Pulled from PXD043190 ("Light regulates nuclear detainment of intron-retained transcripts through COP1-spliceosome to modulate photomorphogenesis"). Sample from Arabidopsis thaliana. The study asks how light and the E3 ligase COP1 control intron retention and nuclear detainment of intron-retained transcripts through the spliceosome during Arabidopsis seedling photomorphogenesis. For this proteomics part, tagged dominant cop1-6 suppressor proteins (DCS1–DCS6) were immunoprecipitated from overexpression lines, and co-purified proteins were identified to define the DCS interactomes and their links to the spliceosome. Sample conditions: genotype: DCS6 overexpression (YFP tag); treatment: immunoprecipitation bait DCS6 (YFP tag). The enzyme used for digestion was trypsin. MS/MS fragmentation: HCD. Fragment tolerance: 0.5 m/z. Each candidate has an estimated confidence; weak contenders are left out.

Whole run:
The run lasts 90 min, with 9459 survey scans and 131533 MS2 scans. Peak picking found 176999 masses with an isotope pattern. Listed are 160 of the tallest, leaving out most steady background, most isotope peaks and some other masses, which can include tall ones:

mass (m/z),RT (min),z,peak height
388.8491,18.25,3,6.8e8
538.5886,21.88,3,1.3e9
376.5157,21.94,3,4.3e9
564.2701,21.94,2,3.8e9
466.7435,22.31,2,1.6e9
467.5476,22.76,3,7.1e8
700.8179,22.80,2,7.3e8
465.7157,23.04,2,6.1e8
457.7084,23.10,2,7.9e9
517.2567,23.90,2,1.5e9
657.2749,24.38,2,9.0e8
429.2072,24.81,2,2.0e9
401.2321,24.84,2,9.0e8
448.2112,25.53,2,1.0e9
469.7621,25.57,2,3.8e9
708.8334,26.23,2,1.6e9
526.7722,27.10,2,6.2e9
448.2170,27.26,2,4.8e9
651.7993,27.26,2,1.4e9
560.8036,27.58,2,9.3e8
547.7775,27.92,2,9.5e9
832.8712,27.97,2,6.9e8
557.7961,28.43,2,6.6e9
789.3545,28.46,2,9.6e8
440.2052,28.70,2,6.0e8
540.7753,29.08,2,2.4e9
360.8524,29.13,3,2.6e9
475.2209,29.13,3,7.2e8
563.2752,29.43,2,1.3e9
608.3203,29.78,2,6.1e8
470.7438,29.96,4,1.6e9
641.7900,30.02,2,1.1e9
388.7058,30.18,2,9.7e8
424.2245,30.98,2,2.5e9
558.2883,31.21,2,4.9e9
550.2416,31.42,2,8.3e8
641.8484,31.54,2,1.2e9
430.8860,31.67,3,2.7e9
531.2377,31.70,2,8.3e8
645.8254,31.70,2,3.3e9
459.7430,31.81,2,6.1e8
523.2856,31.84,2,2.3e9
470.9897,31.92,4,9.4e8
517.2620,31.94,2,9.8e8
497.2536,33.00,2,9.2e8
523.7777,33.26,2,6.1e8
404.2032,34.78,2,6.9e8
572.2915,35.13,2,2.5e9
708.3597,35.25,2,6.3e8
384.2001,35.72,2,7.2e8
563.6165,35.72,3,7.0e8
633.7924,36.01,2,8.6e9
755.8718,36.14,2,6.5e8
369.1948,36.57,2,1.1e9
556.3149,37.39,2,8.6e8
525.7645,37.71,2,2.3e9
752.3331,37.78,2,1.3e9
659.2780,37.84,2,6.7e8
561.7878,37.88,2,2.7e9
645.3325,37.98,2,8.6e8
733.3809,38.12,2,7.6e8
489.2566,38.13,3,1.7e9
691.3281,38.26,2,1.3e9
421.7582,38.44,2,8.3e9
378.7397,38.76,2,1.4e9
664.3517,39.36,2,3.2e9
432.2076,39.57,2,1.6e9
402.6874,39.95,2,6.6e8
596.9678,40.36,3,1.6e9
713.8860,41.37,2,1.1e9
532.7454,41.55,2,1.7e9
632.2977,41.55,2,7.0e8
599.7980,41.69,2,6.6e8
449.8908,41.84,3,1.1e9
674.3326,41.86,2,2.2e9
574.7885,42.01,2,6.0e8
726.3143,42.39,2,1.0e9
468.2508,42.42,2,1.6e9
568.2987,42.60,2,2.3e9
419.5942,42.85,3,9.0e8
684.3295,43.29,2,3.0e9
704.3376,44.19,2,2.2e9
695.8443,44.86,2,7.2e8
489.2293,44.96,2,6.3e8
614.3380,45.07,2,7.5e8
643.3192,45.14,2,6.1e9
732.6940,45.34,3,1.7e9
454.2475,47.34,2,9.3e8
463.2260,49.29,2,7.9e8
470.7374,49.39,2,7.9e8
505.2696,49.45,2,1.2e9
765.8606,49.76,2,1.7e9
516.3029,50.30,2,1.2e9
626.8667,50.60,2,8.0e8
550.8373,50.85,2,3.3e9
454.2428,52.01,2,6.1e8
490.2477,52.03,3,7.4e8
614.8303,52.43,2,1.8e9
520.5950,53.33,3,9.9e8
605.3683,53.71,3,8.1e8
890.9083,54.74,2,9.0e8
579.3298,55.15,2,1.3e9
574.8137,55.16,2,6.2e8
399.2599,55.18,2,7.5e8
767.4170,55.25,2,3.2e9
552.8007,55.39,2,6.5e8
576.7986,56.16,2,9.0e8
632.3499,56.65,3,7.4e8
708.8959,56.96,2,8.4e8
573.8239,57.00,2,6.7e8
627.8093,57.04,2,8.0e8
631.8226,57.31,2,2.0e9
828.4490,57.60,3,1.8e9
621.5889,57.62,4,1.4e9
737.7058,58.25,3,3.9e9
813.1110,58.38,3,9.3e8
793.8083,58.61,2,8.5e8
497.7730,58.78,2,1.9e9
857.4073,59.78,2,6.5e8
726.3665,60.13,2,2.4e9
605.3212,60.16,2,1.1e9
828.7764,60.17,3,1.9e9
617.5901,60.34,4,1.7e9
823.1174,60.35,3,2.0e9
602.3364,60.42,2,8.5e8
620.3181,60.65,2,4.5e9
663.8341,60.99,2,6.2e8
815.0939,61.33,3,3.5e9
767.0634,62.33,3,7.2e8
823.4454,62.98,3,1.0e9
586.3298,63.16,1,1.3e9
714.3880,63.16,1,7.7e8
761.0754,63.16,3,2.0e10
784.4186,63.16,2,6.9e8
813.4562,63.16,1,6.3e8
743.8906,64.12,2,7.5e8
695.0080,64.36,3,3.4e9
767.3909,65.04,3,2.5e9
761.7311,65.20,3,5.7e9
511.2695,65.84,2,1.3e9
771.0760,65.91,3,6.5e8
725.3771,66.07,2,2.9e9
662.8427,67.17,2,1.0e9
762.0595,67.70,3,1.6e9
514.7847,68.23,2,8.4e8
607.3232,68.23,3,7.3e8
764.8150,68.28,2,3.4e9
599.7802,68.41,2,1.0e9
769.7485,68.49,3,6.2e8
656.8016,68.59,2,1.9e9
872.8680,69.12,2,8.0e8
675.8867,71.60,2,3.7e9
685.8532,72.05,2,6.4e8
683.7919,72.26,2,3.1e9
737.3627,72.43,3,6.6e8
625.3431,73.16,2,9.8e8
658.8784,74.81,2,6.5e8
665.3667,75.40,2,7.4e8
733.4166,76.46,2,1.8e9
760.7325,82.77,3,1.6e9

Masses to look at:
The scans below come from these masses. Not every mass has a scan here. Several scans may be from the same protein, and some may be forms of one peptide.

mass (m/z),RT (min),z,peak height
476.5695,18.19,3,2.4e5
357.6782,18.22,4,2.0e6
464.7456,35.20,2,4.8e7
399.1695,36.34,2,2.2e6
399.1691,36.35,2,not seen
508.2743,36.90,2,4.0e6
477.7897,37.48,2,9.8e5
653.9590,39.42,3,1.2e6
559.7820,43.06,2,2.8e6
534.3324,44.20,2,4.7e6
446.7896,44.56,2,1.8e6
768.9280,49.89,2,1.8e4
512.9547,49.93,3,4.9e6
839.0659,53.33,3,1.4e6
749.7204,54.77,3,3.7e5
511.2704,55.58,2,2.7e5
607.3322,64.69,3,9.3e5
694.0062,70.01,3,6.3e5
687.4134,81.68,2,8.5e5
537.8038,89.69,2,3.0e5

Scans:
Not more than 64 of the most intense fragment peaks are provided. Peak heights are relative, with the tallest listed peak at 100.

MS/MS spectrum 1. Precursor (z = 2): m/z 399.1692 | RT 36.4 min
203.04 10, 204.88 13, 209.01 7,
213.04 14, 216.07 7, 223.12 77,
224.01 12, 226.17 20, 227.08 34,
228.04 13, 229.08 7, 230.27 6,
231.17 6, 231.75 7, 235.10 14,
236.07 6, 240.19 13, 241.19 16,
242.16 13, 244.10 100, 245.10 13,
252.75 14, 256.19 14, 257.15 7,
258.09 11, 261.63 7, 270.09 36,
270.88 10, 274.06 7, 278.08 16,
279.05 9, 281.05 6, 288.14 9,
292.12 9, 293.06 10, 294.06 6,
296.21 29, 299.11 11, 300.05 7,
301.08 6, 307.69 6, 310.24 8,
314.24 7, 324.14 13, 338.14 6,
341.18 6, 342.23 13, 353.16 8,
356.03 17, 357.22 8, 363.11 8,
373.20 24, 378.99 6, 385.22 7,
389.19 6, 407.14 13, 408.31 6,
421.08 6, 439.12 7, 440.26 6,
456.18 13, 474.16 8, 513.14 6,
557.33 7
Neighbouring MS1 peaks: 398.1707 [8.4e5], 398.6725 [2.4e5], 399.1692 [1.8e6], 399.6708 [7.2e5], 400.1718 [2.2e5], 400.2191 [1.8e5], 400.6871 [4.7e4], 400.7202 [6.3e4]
Annotation:
| m/z | ion |
|---|---|
| 216.07 | a2+ |
| 223.12 | y2+ |
| 226.17 | b2-H2O+ |
| 227.08 | b2-NH3+ |
| 244.10 | b2+ |
| 324.14 | y3+ |
| 356.03 | b3-NH3+ |
| 373.20 | b3+ |
| 456.18 | b4-H2O+ |
| 474.16 | b4+ |
Proposed sequence: DQETTGF
Posterior probability: 90%
Source protein: Photosystem II CP43 reaction center protein (psbC, P56778)

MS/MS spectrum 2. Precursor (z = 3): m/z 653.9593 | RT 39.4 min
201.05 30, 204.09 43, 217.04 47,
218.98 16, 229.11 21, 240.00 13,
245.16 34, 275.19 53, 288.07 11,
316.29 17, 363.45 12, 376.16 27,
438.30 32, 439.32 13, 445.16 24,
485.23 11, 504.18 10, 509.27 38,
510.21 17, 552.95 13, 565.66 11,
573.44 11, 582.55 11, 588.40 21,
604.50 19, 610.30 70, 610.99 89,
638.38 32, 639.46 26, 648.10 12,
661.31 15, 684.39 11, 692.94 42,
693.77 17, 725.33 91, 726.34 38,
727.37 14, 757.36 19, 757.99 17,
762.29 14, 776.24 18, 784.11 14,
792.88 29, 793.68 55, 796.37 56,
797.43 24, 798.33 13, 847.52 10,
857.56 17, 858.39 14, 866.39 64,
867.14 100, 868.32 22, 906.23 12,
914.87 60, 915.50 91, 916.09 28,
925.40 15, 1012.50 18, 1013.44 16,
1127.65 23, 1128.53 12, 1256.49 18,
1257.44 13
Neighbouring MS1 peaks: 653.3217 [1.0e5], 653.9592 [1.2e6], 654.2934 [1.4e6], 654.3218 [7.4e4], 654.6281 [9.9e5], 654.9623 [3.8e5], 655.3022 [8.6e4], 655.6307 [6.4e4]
Annotation:
| m/z | ion |
|---|---|
| 201.05 | a2+ |
| 204.09 | y2+ |
| 229.11 | b2+ |
| 275.19 | y3+ |
| 363.45 | y7++ |
| 376.16 | b3+ |
| 438.30 | y4+ |
| 439.32 | y4+ isotope |
| 509.27 | y5+ |
| 510.21 | y5+ isotope |
| 610.30 | y17+++ |
| 638.38 | y6+ |
| 648.10 | precursor-H2O+++ |
| 692.94 | y13++ |
| 725.33 | y7+ |
| 757.36 | y14++ |
| 762.29 | b14++ |
| 792.88 | y15++ |
| 796.37 | y8+ |
| 797.43 | y8+ isotope |
| 857.56 | y16-H2O++ |
| 866.39 | y16++ |
| 914.87 | y17++ |
| 925.40 | y9+ |
| 1012.50 | y10+ |
| 1256.49 | y12+ |
| 1257.44 | y12+ isotope |
Proposed sequence: MPFAEKEDSEASEAYAGK
Posterior probability: 99%
Source protein: Serine/threonine-protein kinase 12 (BHP, Q93Z30)

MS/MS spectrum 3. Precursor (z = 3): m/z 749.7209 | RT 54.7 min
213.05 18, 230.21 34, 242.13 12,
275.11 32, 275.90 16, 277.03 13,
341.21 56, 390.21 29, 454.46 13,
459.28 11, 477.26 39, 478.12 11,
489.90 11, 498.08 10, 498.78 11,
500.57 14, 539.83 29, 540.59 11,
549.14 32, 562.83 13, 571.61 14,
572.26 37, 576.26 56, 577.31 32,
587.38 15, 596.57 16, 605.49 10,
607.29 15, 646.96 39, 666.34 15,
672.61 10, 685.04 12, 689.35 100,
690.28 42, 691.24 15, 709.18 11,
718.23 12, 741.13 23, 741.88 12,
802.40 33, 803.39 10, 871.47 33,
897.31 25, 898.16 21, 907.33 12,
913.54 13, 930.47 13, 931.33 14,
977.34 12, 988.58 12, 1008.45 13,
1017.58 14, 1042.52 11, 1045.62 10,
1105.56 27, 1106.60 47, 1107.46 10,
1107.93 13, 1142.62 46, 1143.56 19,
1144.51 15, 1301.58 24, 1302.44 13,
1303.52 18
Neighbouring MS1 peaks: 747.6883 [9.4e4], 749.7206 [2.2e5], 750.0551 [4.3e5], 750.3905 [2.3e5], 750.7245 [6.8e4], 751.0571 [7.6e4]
Annotation:
| m/z | ion |
|---|---|
| 242.13 | b2+ |
| 275.11 | y3+ |
| 390.21 | y4+ |
| 477.26 | y5+ |
| 478.12 | y5+ isotope |
| 562.83 | y11-H2O++ |
| 572.26 | y11++ |
| 576.26 | y6+ |
| 607.29 | y12++ |
| 689.35 | y7+ |
| 690.28 | y7+ isotope |
| 802.40 | y8+ |
| 803.39 | y8+ isotope |
| 871.47 | b8+ |
| 913.54 | y9-NH3+ |
| 930.47 | y9+ |
| 1045.62 | y10+ |
| 1105.56 | b10+ |
| 1142.62 | y11+ |
| 1143.56 | y11+ isotope |
Proposed sequence: LKEENGLSYAPDQILVSN[Deamidated]GAK
Posterior probability: 95%
Source protein: Bifunctional aspartate aminotransferase and glutamate/aspartate-prephenate aminotransferase (PAT, Q9SIE1)

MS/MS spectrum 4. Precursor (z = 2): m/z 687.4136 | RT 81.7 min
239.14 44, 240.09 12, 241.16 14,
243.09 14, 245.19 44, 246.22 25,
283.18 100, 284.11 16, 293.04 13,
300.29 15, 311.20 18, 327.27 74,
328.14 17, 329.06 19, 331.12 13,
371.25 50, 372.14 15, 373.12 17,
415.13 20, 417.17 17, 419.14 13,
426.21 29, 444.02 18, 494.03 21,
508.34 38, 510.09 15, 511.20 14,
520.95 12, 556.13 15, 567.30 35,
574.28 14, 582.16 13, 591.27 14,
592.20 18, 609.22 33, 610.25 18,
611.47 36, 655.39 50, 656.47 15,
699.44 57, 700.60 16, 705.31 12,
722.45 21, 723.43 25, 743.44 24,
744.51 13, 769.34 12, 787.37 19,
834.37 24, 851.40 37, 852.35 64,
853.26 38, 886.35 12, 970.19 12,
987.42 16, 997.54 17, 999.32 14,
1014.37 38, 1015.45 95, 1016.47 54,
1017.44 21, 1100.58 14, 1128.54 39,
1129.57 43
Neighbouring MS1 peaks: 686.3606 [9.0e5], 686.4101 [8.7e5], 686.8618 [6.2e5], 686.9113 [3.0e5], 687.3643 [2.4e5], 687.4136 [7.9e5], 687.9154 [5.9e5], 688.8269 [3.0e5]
Annotation: none made
Proposed sequence: no peptide assigned

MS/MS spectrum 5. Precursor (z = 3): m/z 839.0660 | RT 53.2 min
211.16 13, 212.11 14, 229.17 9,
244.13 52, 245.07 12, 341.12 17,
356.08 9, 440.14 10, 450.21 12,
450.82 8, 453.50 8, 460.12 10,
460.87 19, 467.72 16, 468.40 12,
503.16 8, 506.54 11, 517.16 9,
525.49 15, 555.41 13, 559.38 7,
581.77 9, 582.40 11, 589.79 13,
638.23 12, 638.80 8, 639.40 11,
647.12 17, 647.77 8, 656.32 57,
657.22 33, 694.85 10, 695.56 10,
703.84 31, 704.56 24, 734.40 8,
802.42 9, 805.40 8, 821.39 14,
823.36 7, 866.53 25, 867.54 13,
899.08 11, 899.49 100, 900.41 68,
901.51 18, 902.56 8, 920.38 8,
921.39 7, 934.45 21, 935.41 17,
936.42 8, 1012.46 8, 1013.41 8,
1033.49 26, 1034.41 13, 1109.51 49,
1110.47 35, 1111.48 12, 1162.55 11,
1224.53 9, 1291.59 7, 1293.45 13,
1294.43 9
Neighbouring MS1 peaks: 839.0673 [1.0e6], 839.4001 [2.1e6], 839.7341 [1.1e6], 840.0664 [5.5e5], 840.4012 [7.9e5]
Annotation:
| m/z | ion |
|---|---|
| 211.16 | b2+ |
| 244.13 | y2+ |
| 450.21 | y8++ |
| 460.12 | y4+ |
| 467.72 | b9++ |
| 517.16 | b10++ |
| 555.41 | y10++ |
| 559.38 | y5+ |
| 581.77 | b11++ |
| 694.85 | b13-H2O++ |
| 703.84 | b13++ |
| 734.40 | b7+ |
| 802.42 | y7+ |
| 805.40 | b8+ |
| 899.49 | y8+ |
| 900.41 | y8+ isotope |
| 934.45 | b9+ |
| 1012.46 | y9+ |
| 1033.49 | b10+ |
| 1034.41 | b10+ isotope |
| 1109.51 | y10+ |
| 1110.47 | y10+ isotope |
| 1162.55 | b11+ |
| 1224.53 | y11+ |
| 1291.59 | b12+ |
Proposed sequence: LPGDVHDAEVEEDPLPNEVTDPK
Posterior probability: 99%
Source protein: Exocyst complex component EXO84C (EXO84C, Q9SY60)

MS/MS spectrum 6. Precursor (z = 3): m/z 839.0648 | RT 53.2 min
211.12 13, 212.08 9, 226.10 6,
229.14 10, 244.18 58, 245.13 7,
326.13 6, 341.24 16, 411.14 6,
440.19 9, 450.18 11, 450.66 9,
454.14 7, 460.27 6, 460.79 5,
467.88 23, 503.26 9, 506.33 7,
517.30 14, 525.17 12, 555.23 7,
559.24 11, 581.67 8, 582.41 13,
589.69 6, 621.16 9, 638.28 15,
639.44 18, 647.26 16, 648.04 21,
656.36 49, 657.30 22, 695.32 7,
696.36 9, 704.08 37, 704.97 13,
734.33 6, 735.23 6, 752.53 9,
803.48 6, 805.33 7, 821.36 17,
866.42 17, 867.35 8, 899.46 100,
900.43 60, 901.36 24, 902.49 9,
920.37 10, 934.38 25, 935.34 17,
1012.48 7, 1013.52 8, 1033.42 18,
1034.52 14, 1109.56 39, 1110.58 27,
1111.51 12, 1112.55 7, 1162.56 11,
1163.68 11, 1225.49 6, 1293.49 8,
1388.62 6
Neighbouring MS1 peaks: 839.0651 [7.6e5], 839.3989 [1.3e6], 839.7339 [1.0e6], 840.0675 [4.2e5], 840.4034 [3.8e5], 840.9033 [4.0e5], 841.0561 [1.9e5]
Same precursor as scan 5 and at about the same time. Shared peaks include scan 5's y2+, y4+, y5+, y8+, y8++, y9+, y10+ and y10++.
Annotation:
| m/z | ion |
|---|---|
| 211.12 | b2+ |
| 226.10 | y2-H2O+ |
| 244.18 | y2+ |
| 341.24 | y3-H2O+ |
| 450.18 | y8++ |
| 460.27 | y4+ |
| 467.88 | b9++ |
| 517.30 | b10++ |
| 555.23 | y10++ |
| 559.24 | y5+ |
| 581.67 | b11++ |
| 704.08 | b13++ |
| 734.33 | b7+ |
| 752.53 | b14++ |
| 805.33 | b8+ |
| 899.46 | y8+ |
| 900.43 | y8+ isotope |
| 934.38 | b9+ |
| 935.34 | b9+ isotope |
| 1012.48 | y9+ |
| 1033.42 | b10+ |
| 1034.52 | b10+ isotope |
| 1109.56 | y10+ |
| 1110.58 | y10+ isotope |
| 1162.56 | b11+ |
| 1388.62 | b13-H2O+ |
Proposed sequence: LPGDVHDAEVEEDPLPNEVTDPK
Posterior probability: 99%
Source protein: Exocyst complex component EXO84C (EXO84C, Q9SY60)

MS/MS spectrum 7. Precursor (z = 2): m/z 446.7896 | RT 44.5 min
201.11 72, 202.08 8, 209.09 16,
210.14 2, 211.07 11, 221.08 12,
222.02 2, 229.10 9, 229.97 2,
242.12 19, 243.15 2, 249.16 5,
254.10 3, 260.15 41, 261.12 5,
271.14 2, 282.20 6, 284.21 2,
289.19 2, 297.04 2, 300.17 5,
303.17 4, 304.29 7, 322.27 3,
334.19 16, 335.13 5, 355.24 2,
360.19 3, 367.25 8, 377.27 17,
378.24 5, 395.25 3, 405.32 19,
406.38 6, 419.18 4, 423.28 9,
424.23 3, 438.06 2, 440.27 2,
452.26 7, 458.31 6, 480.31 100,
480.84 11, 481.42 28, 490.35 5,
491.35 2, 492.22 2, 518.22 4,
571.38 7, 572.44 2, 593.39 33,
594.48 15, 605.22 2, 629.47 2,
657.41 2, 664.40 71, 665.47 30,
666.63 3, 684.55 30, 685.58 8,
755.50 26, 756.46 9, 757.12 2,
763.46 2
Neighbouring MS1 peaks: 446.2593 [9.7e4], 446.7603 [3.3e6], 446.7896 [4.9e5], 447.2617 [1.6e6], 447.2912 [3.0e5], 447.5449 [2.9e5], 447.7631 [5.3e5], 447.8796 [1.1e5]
Annotation:
| m/z | ion |
|---|---|
| 209.09 | b2+ |
| 271.14 | y2-NH3+ |
| 304.29 | b3-H2O+ |
| 322.27 | b3+ |
| 458.31 | y4+ |
| 571.38 | y5+ |
| 572.44 | y5+ isotope |
| 684.55 | y6+ |
| 685.58 | y6+ isotope |
| 755.50 | y7+ |
| 756.46 | y7+ isotope |
Proposed sequence: HALIGLIR
Posterior probability: 45%
Alternative assignments: HALLGLIR (45%)
I/L variants: identical fragment masses.
Source protein: Exocyst complex component EXO84C (EXO84C, Q9SY60) (or a close relative)

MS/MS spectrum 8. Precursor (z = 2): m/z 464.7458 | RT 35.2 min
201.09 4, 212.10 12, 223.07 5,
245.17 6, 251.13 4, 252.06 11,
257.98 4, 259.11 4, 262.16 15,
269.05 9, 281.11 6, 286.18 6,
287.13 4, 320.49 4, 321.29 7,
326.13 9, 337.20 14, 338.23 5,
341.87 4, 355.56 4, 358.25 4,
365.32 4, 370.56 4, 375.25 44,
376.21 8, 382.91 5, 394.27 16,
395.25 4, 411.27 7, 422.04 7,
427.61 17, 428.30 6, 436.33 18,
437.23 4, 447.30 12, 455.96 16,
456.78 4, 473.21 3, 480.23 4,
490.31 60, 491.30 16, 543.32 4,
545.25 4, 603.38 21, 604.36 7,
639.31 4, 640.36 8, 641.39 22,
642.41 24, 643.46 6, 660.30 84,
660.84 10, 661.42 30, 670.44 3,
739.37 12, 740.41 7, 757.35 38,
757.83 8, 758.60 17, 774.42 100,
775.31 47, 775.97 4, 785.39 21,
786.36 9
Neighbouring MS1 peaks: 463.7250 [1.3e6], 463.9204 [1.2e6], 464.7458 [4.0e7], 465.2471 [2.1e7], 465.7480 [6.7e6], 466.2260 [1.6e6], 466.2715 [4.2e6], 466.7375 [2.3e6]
Annotation:
| m/z | ion |
|---|---|
| 245.17 | y2-NH3+ |
| 251.13 | b3-H2O+ |
| 252.06 | b3-NH3+ |
| 262.16 | y2+ |
| 269.05 | b3+ |
| 326.13 | b4+ |
| 358.25 | y3-NH3+ |
| 375.25 | y3+ |
| 376.21 | y3+ isotope |
| 411.27 | a5+ |
| 436.33 | y8++ |
| 455.96 | precursor-H2O++ |
| 473.21 | y4-NH3+ |
| 490.31 | y4+ |
| 491.30 | y4+ isotope |
| 603.38 | y5+ |
| 604.36 | y5+ isotope |
| 639.31 | a7+ |
| 642.41 | y6-H2O+ |
| 643.46 | y6-H2O+ isotope |
| 660.30 | y6+ |
| 757.35 | y7-NH3+ |
| 774.42 | y7+ |
| 775.31 | y7+ isotope |
Proposed sequence: GPNGLDLSR
Posterior probability: 99%
Source protein: Photosystem II CP43 reaction center protein (psbC, P56778)

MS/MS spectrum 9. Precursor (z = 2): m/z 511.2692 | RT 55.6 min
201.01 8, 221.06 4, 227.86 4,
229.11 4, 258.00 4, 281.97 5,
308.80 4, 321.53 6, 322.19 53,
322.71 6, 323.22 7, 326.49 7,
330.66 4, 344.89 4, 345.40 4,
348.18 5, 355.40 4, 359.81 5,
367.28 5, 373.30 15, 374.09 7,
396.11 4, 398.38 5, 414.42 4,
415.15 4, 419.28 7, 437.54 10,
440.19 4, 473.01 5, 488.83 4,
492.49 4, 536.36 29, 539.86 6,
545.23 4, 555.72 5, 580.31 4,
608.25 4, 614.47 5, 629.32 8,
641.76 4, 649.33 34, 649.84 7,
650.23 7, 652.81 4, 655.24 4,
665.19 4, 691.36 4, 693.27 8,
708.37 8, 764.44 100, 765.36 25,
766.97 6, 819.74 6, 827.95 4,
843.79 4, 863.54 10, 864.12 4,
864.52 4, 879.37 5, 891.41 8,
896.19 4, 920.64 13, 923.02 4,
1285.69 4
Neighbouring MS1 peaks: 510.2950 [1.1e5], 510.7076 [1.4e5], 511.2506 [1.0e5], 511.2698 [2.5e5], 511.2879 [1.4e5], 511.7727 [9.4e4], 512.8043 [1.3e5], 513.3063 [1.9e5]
Annotation:
| m/z | ion |
|---|---|
| 322.19 | y2+ |
| 373.30 | b4+ |
| 419.28 | y3-H2O+ |
| 437.54 | y3+ |
| 536.36 | y4+ |
| 649.33 | y5+ |
| 764.44 | y6+ |
| 765.36 | y6+ isotope |
| 863.54 | y7+ |
| 920.64 | y8+ |
Proposed sequence: TGVDIVDFR
Posterior probability: 99%
Source protein: Protein EMBRYONIC FLOWER 1 (EMF1, Q9LYD9)

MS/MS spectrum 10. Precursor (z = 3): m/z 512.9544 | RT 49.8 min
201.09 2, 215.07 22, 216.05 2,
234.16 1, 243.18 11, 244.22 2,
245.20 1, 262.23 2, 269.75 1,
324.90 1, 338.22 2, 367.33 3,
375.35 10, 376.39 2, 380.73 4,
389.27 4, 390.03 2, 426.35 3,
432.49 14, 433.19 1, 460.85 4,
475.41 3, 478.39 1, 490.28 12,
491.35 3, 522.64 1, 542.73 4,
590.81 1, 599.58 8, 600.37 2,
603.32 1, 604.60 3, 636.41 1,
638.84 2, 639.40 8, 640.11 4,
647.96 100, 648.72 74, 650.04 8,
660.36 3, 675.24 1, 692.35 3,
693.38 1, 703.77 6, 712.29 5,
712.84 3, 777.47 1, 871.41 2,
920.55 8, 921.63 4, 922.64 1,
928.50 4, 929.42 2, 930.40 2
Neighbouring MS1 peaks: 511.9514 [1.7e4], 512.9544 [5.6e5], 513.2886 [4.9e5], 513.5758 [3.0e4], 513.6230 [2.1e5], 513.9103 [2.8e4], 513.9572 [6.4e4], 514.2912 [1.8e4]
Against scan 8, this peptide measures about 608.36 Da heavier. Recurring here: that scan's y2+, y3+, y4+ and y6+.
Annotation:
| m/z | ion |
|---|---|
| 215.07 | a2+ |
| 243.18 | b2+ |
| 262.23 | y2+ |
| 375.35 | y3+ |
| 376.39 | y3+ isotope |
| 432.49 | y12+++ |
| 490.28 | y4+ |
| 491.35 | y4+ isotope |
| 542.73 | y10++ |
| 599.58 | y11++ |
| 647.96 | y12++ |
| 660.36 | y6+ |
| 928.50 | y9+ |
| 929.42 | y9+ isotope |
Proposed sequence: LEPLRGPNGLDLSR
Posterior probability: 99%
Source protein: Photosystem II CP43 reaction center protein (psbC, P56778)

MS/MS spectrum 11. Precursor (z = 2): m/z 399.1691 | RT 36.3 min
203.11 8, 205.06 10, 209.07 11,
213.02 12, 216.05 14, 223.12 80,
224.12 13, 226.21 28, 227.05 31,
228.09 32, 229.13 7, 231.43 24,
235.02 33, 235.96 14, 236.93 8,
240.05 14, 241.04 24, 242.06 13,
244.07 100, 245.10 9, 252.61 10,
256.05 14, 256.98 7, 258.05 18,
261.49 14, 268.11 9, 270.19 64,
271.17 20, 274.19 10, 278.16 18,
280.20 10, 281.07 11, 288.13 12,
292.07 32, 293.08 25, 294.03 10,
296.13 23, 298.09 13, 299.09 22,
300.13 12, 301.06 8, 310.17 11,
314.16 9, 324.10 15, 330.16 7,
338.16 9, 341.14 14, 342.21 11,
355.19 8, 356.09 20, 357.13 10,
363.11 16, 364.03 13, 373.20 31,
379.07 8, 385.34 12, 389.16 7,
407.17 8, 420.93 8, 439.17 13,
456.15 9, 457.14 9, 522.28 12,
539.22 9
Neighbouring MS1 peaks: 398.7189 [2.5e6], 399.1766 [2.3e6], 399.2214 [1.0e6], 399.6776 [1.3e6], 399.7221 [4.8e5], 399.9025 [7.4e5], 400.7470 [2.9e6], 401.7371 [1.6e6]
Same precursor as scan 1 and at about the same time. Recurring here: scan 1's b2+, b3+, y2+ and y3+.
Annotation:
| m/z | ion |
|---|---|
| 216.05 | a2+ |
| 223.12 | y2+ |
| 227.05 | b2-NH3+ |
| 244.07 | b2+ |
| 324.10 | y3+ |
| 355.19 | b3-H2O+ |
| 356.09 | b3-NH3+ |
| 373.20 | b3+ |
| 456.15 | b4-H2O+ |
Proposed sequence: DQETTGF
Posterior probability: 90%
Source protein: Photosystem II CP43 reaction center protein (psbC, P56778)

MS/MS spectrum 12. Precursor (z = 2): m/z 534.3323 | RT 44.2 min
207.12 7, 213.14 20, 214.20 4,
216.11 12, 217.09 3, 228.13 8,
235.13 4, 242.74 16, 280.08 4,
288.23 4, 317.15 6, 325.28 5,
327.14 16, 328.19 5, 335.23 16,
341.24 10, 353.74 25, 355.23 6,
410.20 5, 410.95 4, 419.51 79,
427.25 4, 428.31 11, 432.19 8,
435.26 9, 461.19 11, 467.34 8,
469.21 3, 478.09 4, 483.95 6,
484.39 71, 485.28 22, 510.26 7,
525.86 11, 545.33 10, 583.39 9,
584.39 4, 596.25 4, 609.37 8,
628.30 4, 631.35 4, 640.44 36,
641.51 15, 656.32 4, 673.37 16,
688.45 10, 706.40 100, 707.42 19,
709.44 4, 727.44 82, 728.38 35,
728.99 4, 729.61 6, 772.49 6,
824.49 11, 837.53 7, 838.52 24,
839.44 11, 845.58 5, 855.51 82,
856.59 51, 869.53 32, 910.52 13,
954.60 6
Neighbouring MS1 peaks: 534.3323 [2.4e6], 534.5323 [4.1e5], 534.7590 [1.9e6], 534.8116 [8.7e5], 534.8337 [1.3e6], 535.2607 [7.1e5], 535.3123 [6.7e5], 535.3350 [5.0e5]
Annotation:
| m/z | ion |
|---|---|
| 213.14 | b2+ |
| 288.23 | y2+ |
| 341.24 | b3+ |
| 410.20 | b4-H2O+ |
| 428.31 | b4+ |
| 467.34 | y4-NH3+ or b5-H2O+ |
| 484.39 | y4+ |
| 485.28 | b5+ |
| 583.39 | y5+ |
| 584.39 | b6+ |
| 640.44 | y6+ |
| 641.51 | y6+ isotope |
| 709.44 | y7-H2O+ |
| 727.44 | y7+ |
| 728.38 | y7+ isotope |
| 837.53 | y8-H2O+ |
| 838.52 | y8-NH3+ |
| 839.44 | y8-NH3+ isotope |
| 855.51 | y8+ |
| 856.59 | y8+ isotope |
| 954.60 | y9+ |
Proposed sequence: LVQSGVPVIR
Posterior probability: 99%
Source protein: Bifunctional aspartate aminotransferase and glutamate/aspartate-prephenate aminotransferase (PAT, Q9SIE1)

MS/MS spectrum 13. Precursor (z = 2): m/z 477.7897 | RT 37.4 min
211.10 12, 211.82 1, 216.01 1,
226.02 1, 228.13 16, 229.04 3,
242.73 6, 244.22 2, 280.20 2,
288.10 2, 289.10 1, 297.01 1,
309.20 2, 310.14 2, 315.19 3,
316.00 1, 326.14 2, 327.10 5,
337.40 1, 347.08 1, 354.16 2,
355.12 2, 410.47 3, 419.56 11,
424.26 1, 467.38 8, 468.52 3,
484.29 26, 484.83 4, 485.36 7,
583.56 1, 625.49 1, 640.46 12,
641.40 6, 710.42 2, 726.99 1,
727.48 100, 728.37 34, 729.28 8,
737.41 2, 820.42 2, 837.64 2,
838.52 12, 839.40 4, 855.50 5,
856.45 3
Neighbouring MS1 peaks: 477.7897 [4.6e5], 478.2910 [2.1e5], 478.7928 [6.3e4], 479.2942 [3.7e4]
Compared with scan 12, the neutral mass is about 113.09 Da lighter. The peaks in common include that scan's y4+, y6+, y7+ and y8+. Moved by the same mass: that scan's b3+ to 228.13 (b2+ here), b4+ to 315.19 (b3+ here).
Annotation:
| m/z | ion |
|---|---|
| 211.10 | b2-NH3+ |
| 228.13 | b2+ |
| 242.73 | y4++ |
| 315.19 | b3+ |
| 355.12 | b4-NH3+ |
| 419.56 | y8-H2O++ |
| 467.38 | y4-NH3+ |
| 468.52 | y4-NH3+ isotope |
| 484.29 | y4+ |
| 640.46 | y6+ |
| 641.40 | y6+ isotope |
| 710.42 | y7-NH3+ |
| 727.48 | y7+ |
| 728.37 | y7+ isotope |
| 838.52 | y8-NH3+ |
| 839.40 | y8-NH3+ isotope |
| 855.50 | y8+ |
| 856.45 | y8+ isotope |
Proposed sequence: VQSGVPVIR
Posterior probability: 99%
Source protein: Bifunctional aspartate aminotransferase and glutamate/aspartate-prephenate aminotransferase (PAT, Q9SIE1)

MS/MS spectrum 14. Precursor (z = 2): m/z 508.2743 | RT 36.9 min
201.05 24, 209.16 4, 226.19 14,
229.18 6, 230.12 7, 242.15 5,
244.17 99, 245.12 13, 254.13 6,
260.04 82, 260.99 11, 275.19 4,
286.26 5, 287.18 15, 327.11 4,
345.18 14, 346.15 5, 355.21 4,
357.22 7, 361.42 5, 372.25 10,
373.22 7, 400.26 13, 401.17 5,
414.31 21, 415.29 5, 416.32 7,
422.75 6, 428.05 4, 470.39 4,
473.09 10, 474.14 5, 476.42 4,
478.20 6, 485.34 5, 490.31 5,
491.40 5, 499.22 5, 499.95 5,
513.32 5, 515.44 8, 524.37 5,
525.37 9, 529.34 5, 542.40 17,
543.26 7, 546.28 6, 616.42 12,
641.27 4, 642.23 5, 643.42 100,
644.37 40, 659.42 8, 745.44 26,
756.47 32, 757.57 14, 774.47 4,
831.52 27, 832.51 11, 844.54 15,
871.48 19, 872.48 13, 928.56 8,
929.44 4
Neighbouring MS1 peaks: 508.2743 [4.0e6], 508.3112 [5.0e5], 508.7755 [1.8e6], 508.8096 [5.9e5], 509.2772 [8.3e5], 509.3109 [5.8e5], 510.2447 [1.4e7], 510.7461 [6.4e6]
Annotation:
| m/z | ion |
|---|---|
| 226.19 | y2-H2O+ |
| 242.15 | b3-H2O+ |
| 244.17 | y2+ |
| 260.04 | b3+ |
| 345.18 | a4+ |
| 355.21 | b4-H2O+ |
| 357.22 | y3+ |
| 373.22 | b4+ |
| 414.31 | y4+ |
| 415.29 | y4+ isotope |
| 524.37 | y5-H2O+ |
| 525.37 | y5-NH3+ |
| 542.40 | y5+ |
| 543.26 | y5+ isotope |
| 641.27 | b7-H2O+ |
| 642.23 | b7-NH3+ |
| 643.42 | y6+ |
| 644.37 | y6+ isotope |
| 659.42 | b7+ |
| 756.47 | y7+ |
| 757.57 | y7+ isotope |
| 871.48 | y8+ |
| 872.48 | y8+ isotope |
| 928.56 | y9+ |
| 929.44 | y9+ isotope |
Proposed sequence: SGDITQGLPK
Posterior probability: 99%
Source protein: DNA-directed RNA polymerase subunit beta'' (rpoC2, P56764)

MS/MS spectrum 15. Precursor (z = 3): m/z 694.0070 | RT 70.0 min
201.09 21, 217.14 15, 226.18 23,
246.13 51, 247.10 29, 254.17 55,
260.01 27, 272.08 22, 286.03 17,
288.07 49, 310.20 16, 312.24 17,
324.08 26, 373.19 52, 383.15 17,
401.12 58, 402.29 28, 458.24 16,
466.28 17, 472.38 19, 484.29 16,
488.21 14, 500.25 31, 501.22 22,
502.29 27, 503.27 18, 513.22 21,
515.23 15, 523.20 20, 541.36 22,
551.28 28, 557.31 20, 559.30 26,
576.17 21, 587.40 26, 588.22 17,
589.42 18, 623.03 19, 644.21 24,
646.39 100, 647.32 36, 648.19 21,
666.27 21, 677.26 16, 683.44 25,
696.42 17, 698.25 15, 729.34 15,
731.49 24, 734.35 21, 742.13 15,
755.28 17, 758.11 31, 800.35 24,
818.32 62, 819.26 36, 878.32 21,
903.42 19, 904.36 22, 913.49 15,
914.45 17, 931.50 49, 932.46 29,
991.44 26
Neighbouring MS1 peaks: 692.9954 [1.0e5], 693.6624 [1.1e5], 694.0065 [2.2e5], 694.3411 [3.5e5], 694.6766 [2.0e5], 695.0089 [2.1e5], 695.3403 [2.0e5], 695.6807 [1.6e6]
Annotation:
| m/z | ion |
|---|---|
| 246.13 | y2+ |
| 288.07 | b3+ |
| 373.19 | a4+ |
| 401.12 | b4+ |
| 466.28 | b10++ |
| 484.29 | b5-H2O+ |
| 502.29 | b5+ |
| 559.30 | b6+ |
| 646.39 | y6+ |
| 647.32 | y6+ isotope |
| 800.35 | b9-H2O+ |
| 818.32 | b9+ |
| 819.26 | b9+ isotope |
| 913.49 | b10-H2O+ |
| 931.50 | b10+ |
Proposed sequence: TADLTGSDGIISESSPGVFVQ
Posterior probability: 80%
Source protein: Endoribonuclease YBEY, chloroplastic (YBEY, Q8L5Z4), if the peptide is right

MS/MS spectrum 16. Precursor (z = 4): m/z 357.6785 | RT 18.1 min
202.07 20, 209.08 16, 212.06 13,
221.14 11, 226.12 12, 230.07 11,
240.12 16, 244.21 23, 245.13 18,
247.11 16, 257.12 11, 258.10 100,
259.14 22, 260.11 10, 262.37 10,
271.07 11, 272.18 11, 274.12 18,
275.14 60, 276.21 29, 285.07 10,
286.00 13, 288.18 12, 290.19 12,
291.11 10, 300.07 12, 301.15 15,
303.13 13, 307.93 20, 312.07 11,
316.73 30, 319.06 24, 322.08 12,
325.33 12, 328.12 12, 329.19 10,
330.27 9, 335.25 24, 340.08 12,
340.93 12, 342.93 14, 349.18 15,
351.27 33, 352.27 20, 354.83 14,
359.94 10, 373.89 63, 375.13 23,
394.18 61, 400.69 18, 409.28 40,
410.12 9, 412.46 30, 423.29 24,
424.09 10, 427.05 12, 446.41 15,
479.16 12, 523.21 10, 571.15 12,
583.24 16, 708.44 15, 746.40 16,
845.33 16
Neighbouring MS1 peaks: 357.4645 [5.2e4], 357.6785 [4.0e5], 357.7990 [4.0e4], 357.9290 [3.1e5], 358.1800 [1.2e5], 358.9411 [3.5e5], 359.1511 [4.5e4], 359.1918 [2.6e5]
Annotation:
| m/z | ion |
|---|---|
| 247.11 | a2+ |
| 257.12 | b2-H2O+ |
| 275.14 | b2+ |
| 288.18 | b4++ |
| 316.73 | b5++ |
| 373.89 | b6++ |
| 394.18 | b3-H2O+ |
| 423.29 | b7++ |
| 446.41 | y4+ |
| 583.24 | y5+ |
| 746.40 | b6+ |
| 845.33 | b7+ |
Proposed sequence: HHHYGNVHAVEK
Posterior probability: 99%
Source protein: DNA-directed RNA polymerase subunit beta'' (rpoC2, P56764)

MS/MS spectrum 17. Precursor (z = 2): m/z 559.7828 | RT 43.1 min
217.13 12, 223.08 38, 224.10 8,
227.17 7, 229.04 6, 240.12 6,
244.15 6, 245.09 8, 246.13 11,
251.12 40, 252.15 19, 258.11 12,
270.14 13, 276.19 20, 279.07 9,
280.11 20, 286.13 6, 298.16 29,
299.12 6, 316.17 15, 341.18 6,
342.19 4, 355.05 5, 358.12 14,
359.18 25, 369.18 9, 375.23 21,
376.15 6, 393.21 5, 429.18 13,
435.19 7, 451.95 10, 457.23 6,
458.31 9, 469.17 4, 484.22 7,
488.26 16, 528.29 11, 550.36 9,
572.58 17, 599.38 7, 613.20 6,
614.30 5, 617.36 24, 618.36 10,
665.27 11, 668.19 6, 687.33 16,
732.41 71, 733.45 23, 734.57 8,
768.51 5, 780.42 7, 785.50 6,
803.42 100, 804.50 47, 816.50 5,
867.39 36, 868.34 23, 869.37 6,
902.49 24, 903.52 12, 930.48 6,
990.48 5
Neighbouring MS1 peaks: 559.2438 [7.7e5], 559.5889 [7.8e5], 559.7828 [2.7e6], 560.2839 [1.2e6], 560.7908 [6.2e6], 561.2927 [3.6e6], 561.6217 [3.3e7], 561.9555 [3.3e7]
Annotation:
| m/z | ion |
|---|---|
| 217.13 | b2+ |
| 258.11 | y2-H2O+ |
| 276.19 | y2+ |
| 298.16 | b3-H2O+ |
| 316.17 | b3+ |
| 359.18 | a4+ |
| 369.18 | b4-H2O+ |
| 375.23 | y3+ |
| 376.15 | y3+ isotope |
| 451.95 | y8++ |
| 484.22 | b5-H2O+ |
| 488.26 | y4+ |
| 599.38 | y5-H2O+ |
| 613.20 | b6-H2O+ |
| 617.36 | y5+ |
| 618.36 | y5+ isotope |
| 732.41 | y6+ |
| 733.45 | y6+ isotope |
| 785.50 | y7-H2O+ |
| 803.42 | y7+ |
| 804.50 | y7+ isotope |
| 902.49 | y8+ |
| 903.52 | y8+ isotope |
Proposed sequence: ESVADELVEK
Posterior probability: 99%
Source protein: NADP-dependent glyceraldehyde-3-phosphate dehydrogenase (ALDH11A3, Q1WIQ6)

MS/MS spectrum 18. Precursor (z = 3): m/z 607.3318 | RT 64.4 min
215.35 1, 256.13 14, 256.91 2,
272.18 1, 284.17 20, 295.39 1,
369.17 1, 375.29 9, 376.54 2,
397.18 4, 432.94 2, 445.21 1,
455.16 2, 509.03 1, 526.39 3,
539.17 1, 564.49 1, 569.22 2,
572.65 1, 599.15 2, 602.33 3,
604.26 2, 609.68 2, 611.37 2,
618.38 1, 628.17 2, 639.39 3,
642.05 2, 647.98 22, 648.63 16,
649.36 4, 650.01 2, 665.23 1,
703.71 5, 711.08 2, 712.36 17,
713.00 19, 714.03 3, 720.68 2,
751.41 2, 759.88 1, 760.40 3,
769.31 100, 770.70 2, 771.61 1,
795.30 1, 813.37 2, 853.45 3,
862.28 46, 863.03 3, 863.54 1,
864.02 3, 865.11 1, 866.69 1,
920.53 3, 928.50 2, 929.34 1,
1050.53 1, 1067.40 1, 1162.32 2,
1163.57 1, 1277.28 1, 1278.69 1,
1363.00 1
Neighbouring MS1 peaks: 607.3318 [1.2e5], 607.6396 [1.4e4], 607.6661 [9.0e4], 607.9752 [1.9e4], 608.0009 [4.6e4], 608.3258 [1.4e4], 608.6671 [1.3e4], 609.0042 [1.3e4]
Compared with scan 10, this peptide measures about 283.13 Da heavier. Shared peaks include scan 10's y3+ and y12++. Shifted by that mass: that scan's b2+ to 526.39 (b4+ here).
Annotation:
| m/z | ion |
|---|---|
| 256.13 | a2+ |
| 284.17 | b2+ |
| 375.29 | y3+ |
| 397.18 | b3+ |
| 526.39 | b4+ |
| 609.68 | b11++ |
| 647.98 | y12++ |
| 712.36 | y13++ |
| 769.31 | y14++ |
| 862.28 | y15++ |
Proposed sequence: PWLEPLRGPNGLDLSR
Posterior probability: 99%
Source protein: Photosystem II CP43 reaction center protein (psbC, P56778)

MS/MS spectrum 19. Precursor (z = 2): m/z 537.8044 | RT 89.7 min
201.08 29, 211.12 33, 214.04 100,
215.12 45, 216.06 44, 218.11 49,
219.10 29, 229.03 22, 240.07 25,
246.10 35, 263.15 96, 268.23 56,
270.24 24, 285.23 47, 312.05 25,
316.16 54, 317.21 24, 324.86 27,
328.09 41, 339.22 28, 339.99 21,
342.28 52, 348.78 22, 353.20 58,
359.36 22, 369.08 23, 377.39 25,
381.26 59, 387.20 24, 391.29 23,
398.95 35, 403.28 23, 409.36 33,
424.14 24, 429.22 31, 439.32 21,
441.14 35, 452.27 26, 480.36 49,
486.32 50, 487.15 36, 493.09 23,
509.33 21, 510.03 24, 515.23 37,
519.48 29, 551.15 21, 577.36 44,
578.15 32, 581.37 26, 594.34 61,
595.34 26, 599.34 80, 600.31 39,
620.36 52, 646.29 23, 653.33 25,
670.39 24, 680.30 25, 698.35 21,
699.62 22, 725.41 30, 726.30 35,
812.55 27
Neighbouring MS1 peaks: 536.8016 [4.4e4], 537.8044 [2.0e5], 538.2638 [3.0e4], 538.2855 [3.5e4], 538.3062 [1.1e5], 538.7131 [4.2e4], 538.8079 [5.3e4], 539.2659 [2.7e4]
Annotation:
| m/z | ion |
|---|---|
| 201.08 | b2-H2O+ |
| 263.15 | y2+ |
| 316.16 | b3+ |
| 377.39 | y3+ |
| 429.22 | b4+ |
| 486.32 | b5+ |
| 581.37 | b6-H2O+ |
| 599.34 | b6+ |
| 600.31 | b6+ isotope |
| 646.29 | y6+ |
| 698.35 | b7+ |
| 812.55 | b8+ |
Proposed sequence: FAPIGLVNML
Posterior probability: 99%
Source protein: Probable galactinol--sucrose galactosyltransferase 5 (RFS5, Q9FND9)

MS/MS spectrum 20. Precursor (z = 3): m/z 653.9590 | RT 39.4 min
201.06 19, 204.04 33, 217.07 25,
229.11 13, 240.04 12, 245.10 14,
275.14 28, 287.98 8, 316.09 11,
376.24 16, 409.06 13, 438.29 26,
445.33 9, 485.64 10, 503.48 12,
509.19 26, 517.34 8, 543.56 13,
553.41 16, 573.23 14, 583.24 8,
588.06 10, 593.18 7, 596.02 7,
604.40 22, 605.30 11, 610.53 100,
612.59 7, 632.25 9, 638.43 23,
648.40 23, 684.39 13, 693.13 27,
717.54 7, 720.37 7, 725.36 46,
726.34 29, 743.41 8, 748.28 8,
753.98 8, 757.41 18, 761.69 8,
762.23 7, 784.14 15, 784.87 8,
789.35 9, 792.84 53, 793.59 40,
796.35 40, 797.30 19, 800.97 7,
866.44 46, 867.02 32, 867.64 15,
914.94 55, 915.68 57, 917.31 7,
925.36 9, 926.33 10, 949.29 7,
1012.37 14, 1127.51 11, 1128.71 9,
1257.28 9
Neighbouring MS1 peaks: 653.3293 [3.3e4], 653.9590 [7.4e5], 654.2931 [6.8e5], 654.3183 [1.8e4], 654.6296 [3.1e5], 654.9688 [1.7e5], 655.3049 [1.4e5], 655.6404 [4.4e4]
The same precursor as scan 2 and at about the same time. The peaks in common include that scan's y9+, y10+, y13++, y14++, y15++, y16++, y17++ and y17+++.
Annotation:
| m/z | ion |
|---|---|
| 201.06 | a2+ |
| 204.04 | y2+ |
| 229.11 | b2+ |
| 275.14 | y3+ |
| 376.24 | b3+ |
| 438.29 | y4+ |
| 509.19 | y5+ |
| 583.24 | b10++ |
| 610.53 | y17+++ |
| 638.43 | y6+ |
| 693.13 | y13++ |
| 717.54 | b13-H2O++ |
| 725.36 | y7+ |
| 757.41 | y14++ |
| 761.69 | b14++ |
| 792.84 | y15++ |
| 796.35 | y8+ |
| 797.30 | y8+ isotope |
| 866.44 | y16++ |
| 914.94 | y17++ |
| 925.36 | y9+ |
| 1012.37 | y10+ |
| 1127.51 | y11+ |
Proposed sequence: MPFAEKEDSEASEAYAGK
Posterior probability: 99%
Source protein: Serine/threonine-protein kinase 12 (BHP, Q93Z30)

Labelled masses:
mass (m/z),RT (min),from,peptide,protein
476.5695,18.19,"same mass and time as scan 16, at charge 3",HHHYGNVHAVEK,rpoC2
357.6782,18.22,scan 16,HHHYGNVHAVEK,rpoC2
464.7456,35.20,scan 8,GPNGLDLSR,psbC
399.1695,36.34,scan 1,DQETTGF,psbC
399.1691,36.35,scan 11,DQETTGF,psbC
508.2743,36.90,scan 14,SGDITQGLPK,rpoC2
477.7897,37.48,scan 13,VQSGVPVIR,PAT
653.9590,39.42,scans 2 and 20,MPFAEKEDSEASEAYAGK,BHP
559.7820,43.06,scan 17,ESVADELVEK,ALDH11A3
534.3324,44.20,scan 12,LVQSGVPVIR,PAT
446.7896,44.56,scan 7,HALIGLIR (I or L uncertain),EXO84C (or a close relative)
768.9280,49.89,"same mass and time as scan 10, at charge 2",LEPLRGPNGLDLSR,psbC
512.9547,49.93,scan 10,LEPLRGPNGLDLSR,psbC
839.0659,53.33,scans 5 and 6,LPGDVHDAEVEEDPLPNEVTDPK,EXO84C
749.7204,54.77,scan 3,LKEENGLSYAPDQILVSN[Deamidated]GAK,PAT
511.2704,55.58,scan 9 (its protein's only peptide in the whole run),TGVDIVDFR,EMF1 (rests on one peptide)
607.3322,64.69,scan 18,PWLEPLRGPNGLDLSR,psbC
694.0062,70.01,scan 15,TADLTGSDGIISESSPGVFVQ (uncertain),"YBEY, if the peptide is right"
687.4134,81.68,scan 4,no label,-
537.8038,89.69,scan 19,FAPIGLVNML,RFS5

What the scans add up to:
- Scans 1, 8, 10, 11 and 18: 4 peptides of Photosystem II CP43 reaction center protein (psbC, P56778). These scans cover residues 27-33 and 364-379 of its 473 residues.
- Scans 3, 12 and 13: 3 peptides of Bifunctional aspartate aminotransferase and glutamate/aspartate-prephenate aminotransferase (PAT, Q9SIE1). These scans cover residues 94-103 and 149-169 of its 475 residues.
- Scans 5, 6 and 7: 2 peptides of Exocyst complex component EXO84C (EXO84C, Q9SY60). These scans cover residues 107-129 and 202-209 of its 769 residues. 1 of the peptides could also come from a close relative.
- Scans 14 and 16: 2 peptides of DNA-directed RNA polymerase subunit beta'' (rpoC2, P56764). These scans cover residues 85-96 and 1134-1143 of its 1376 residues.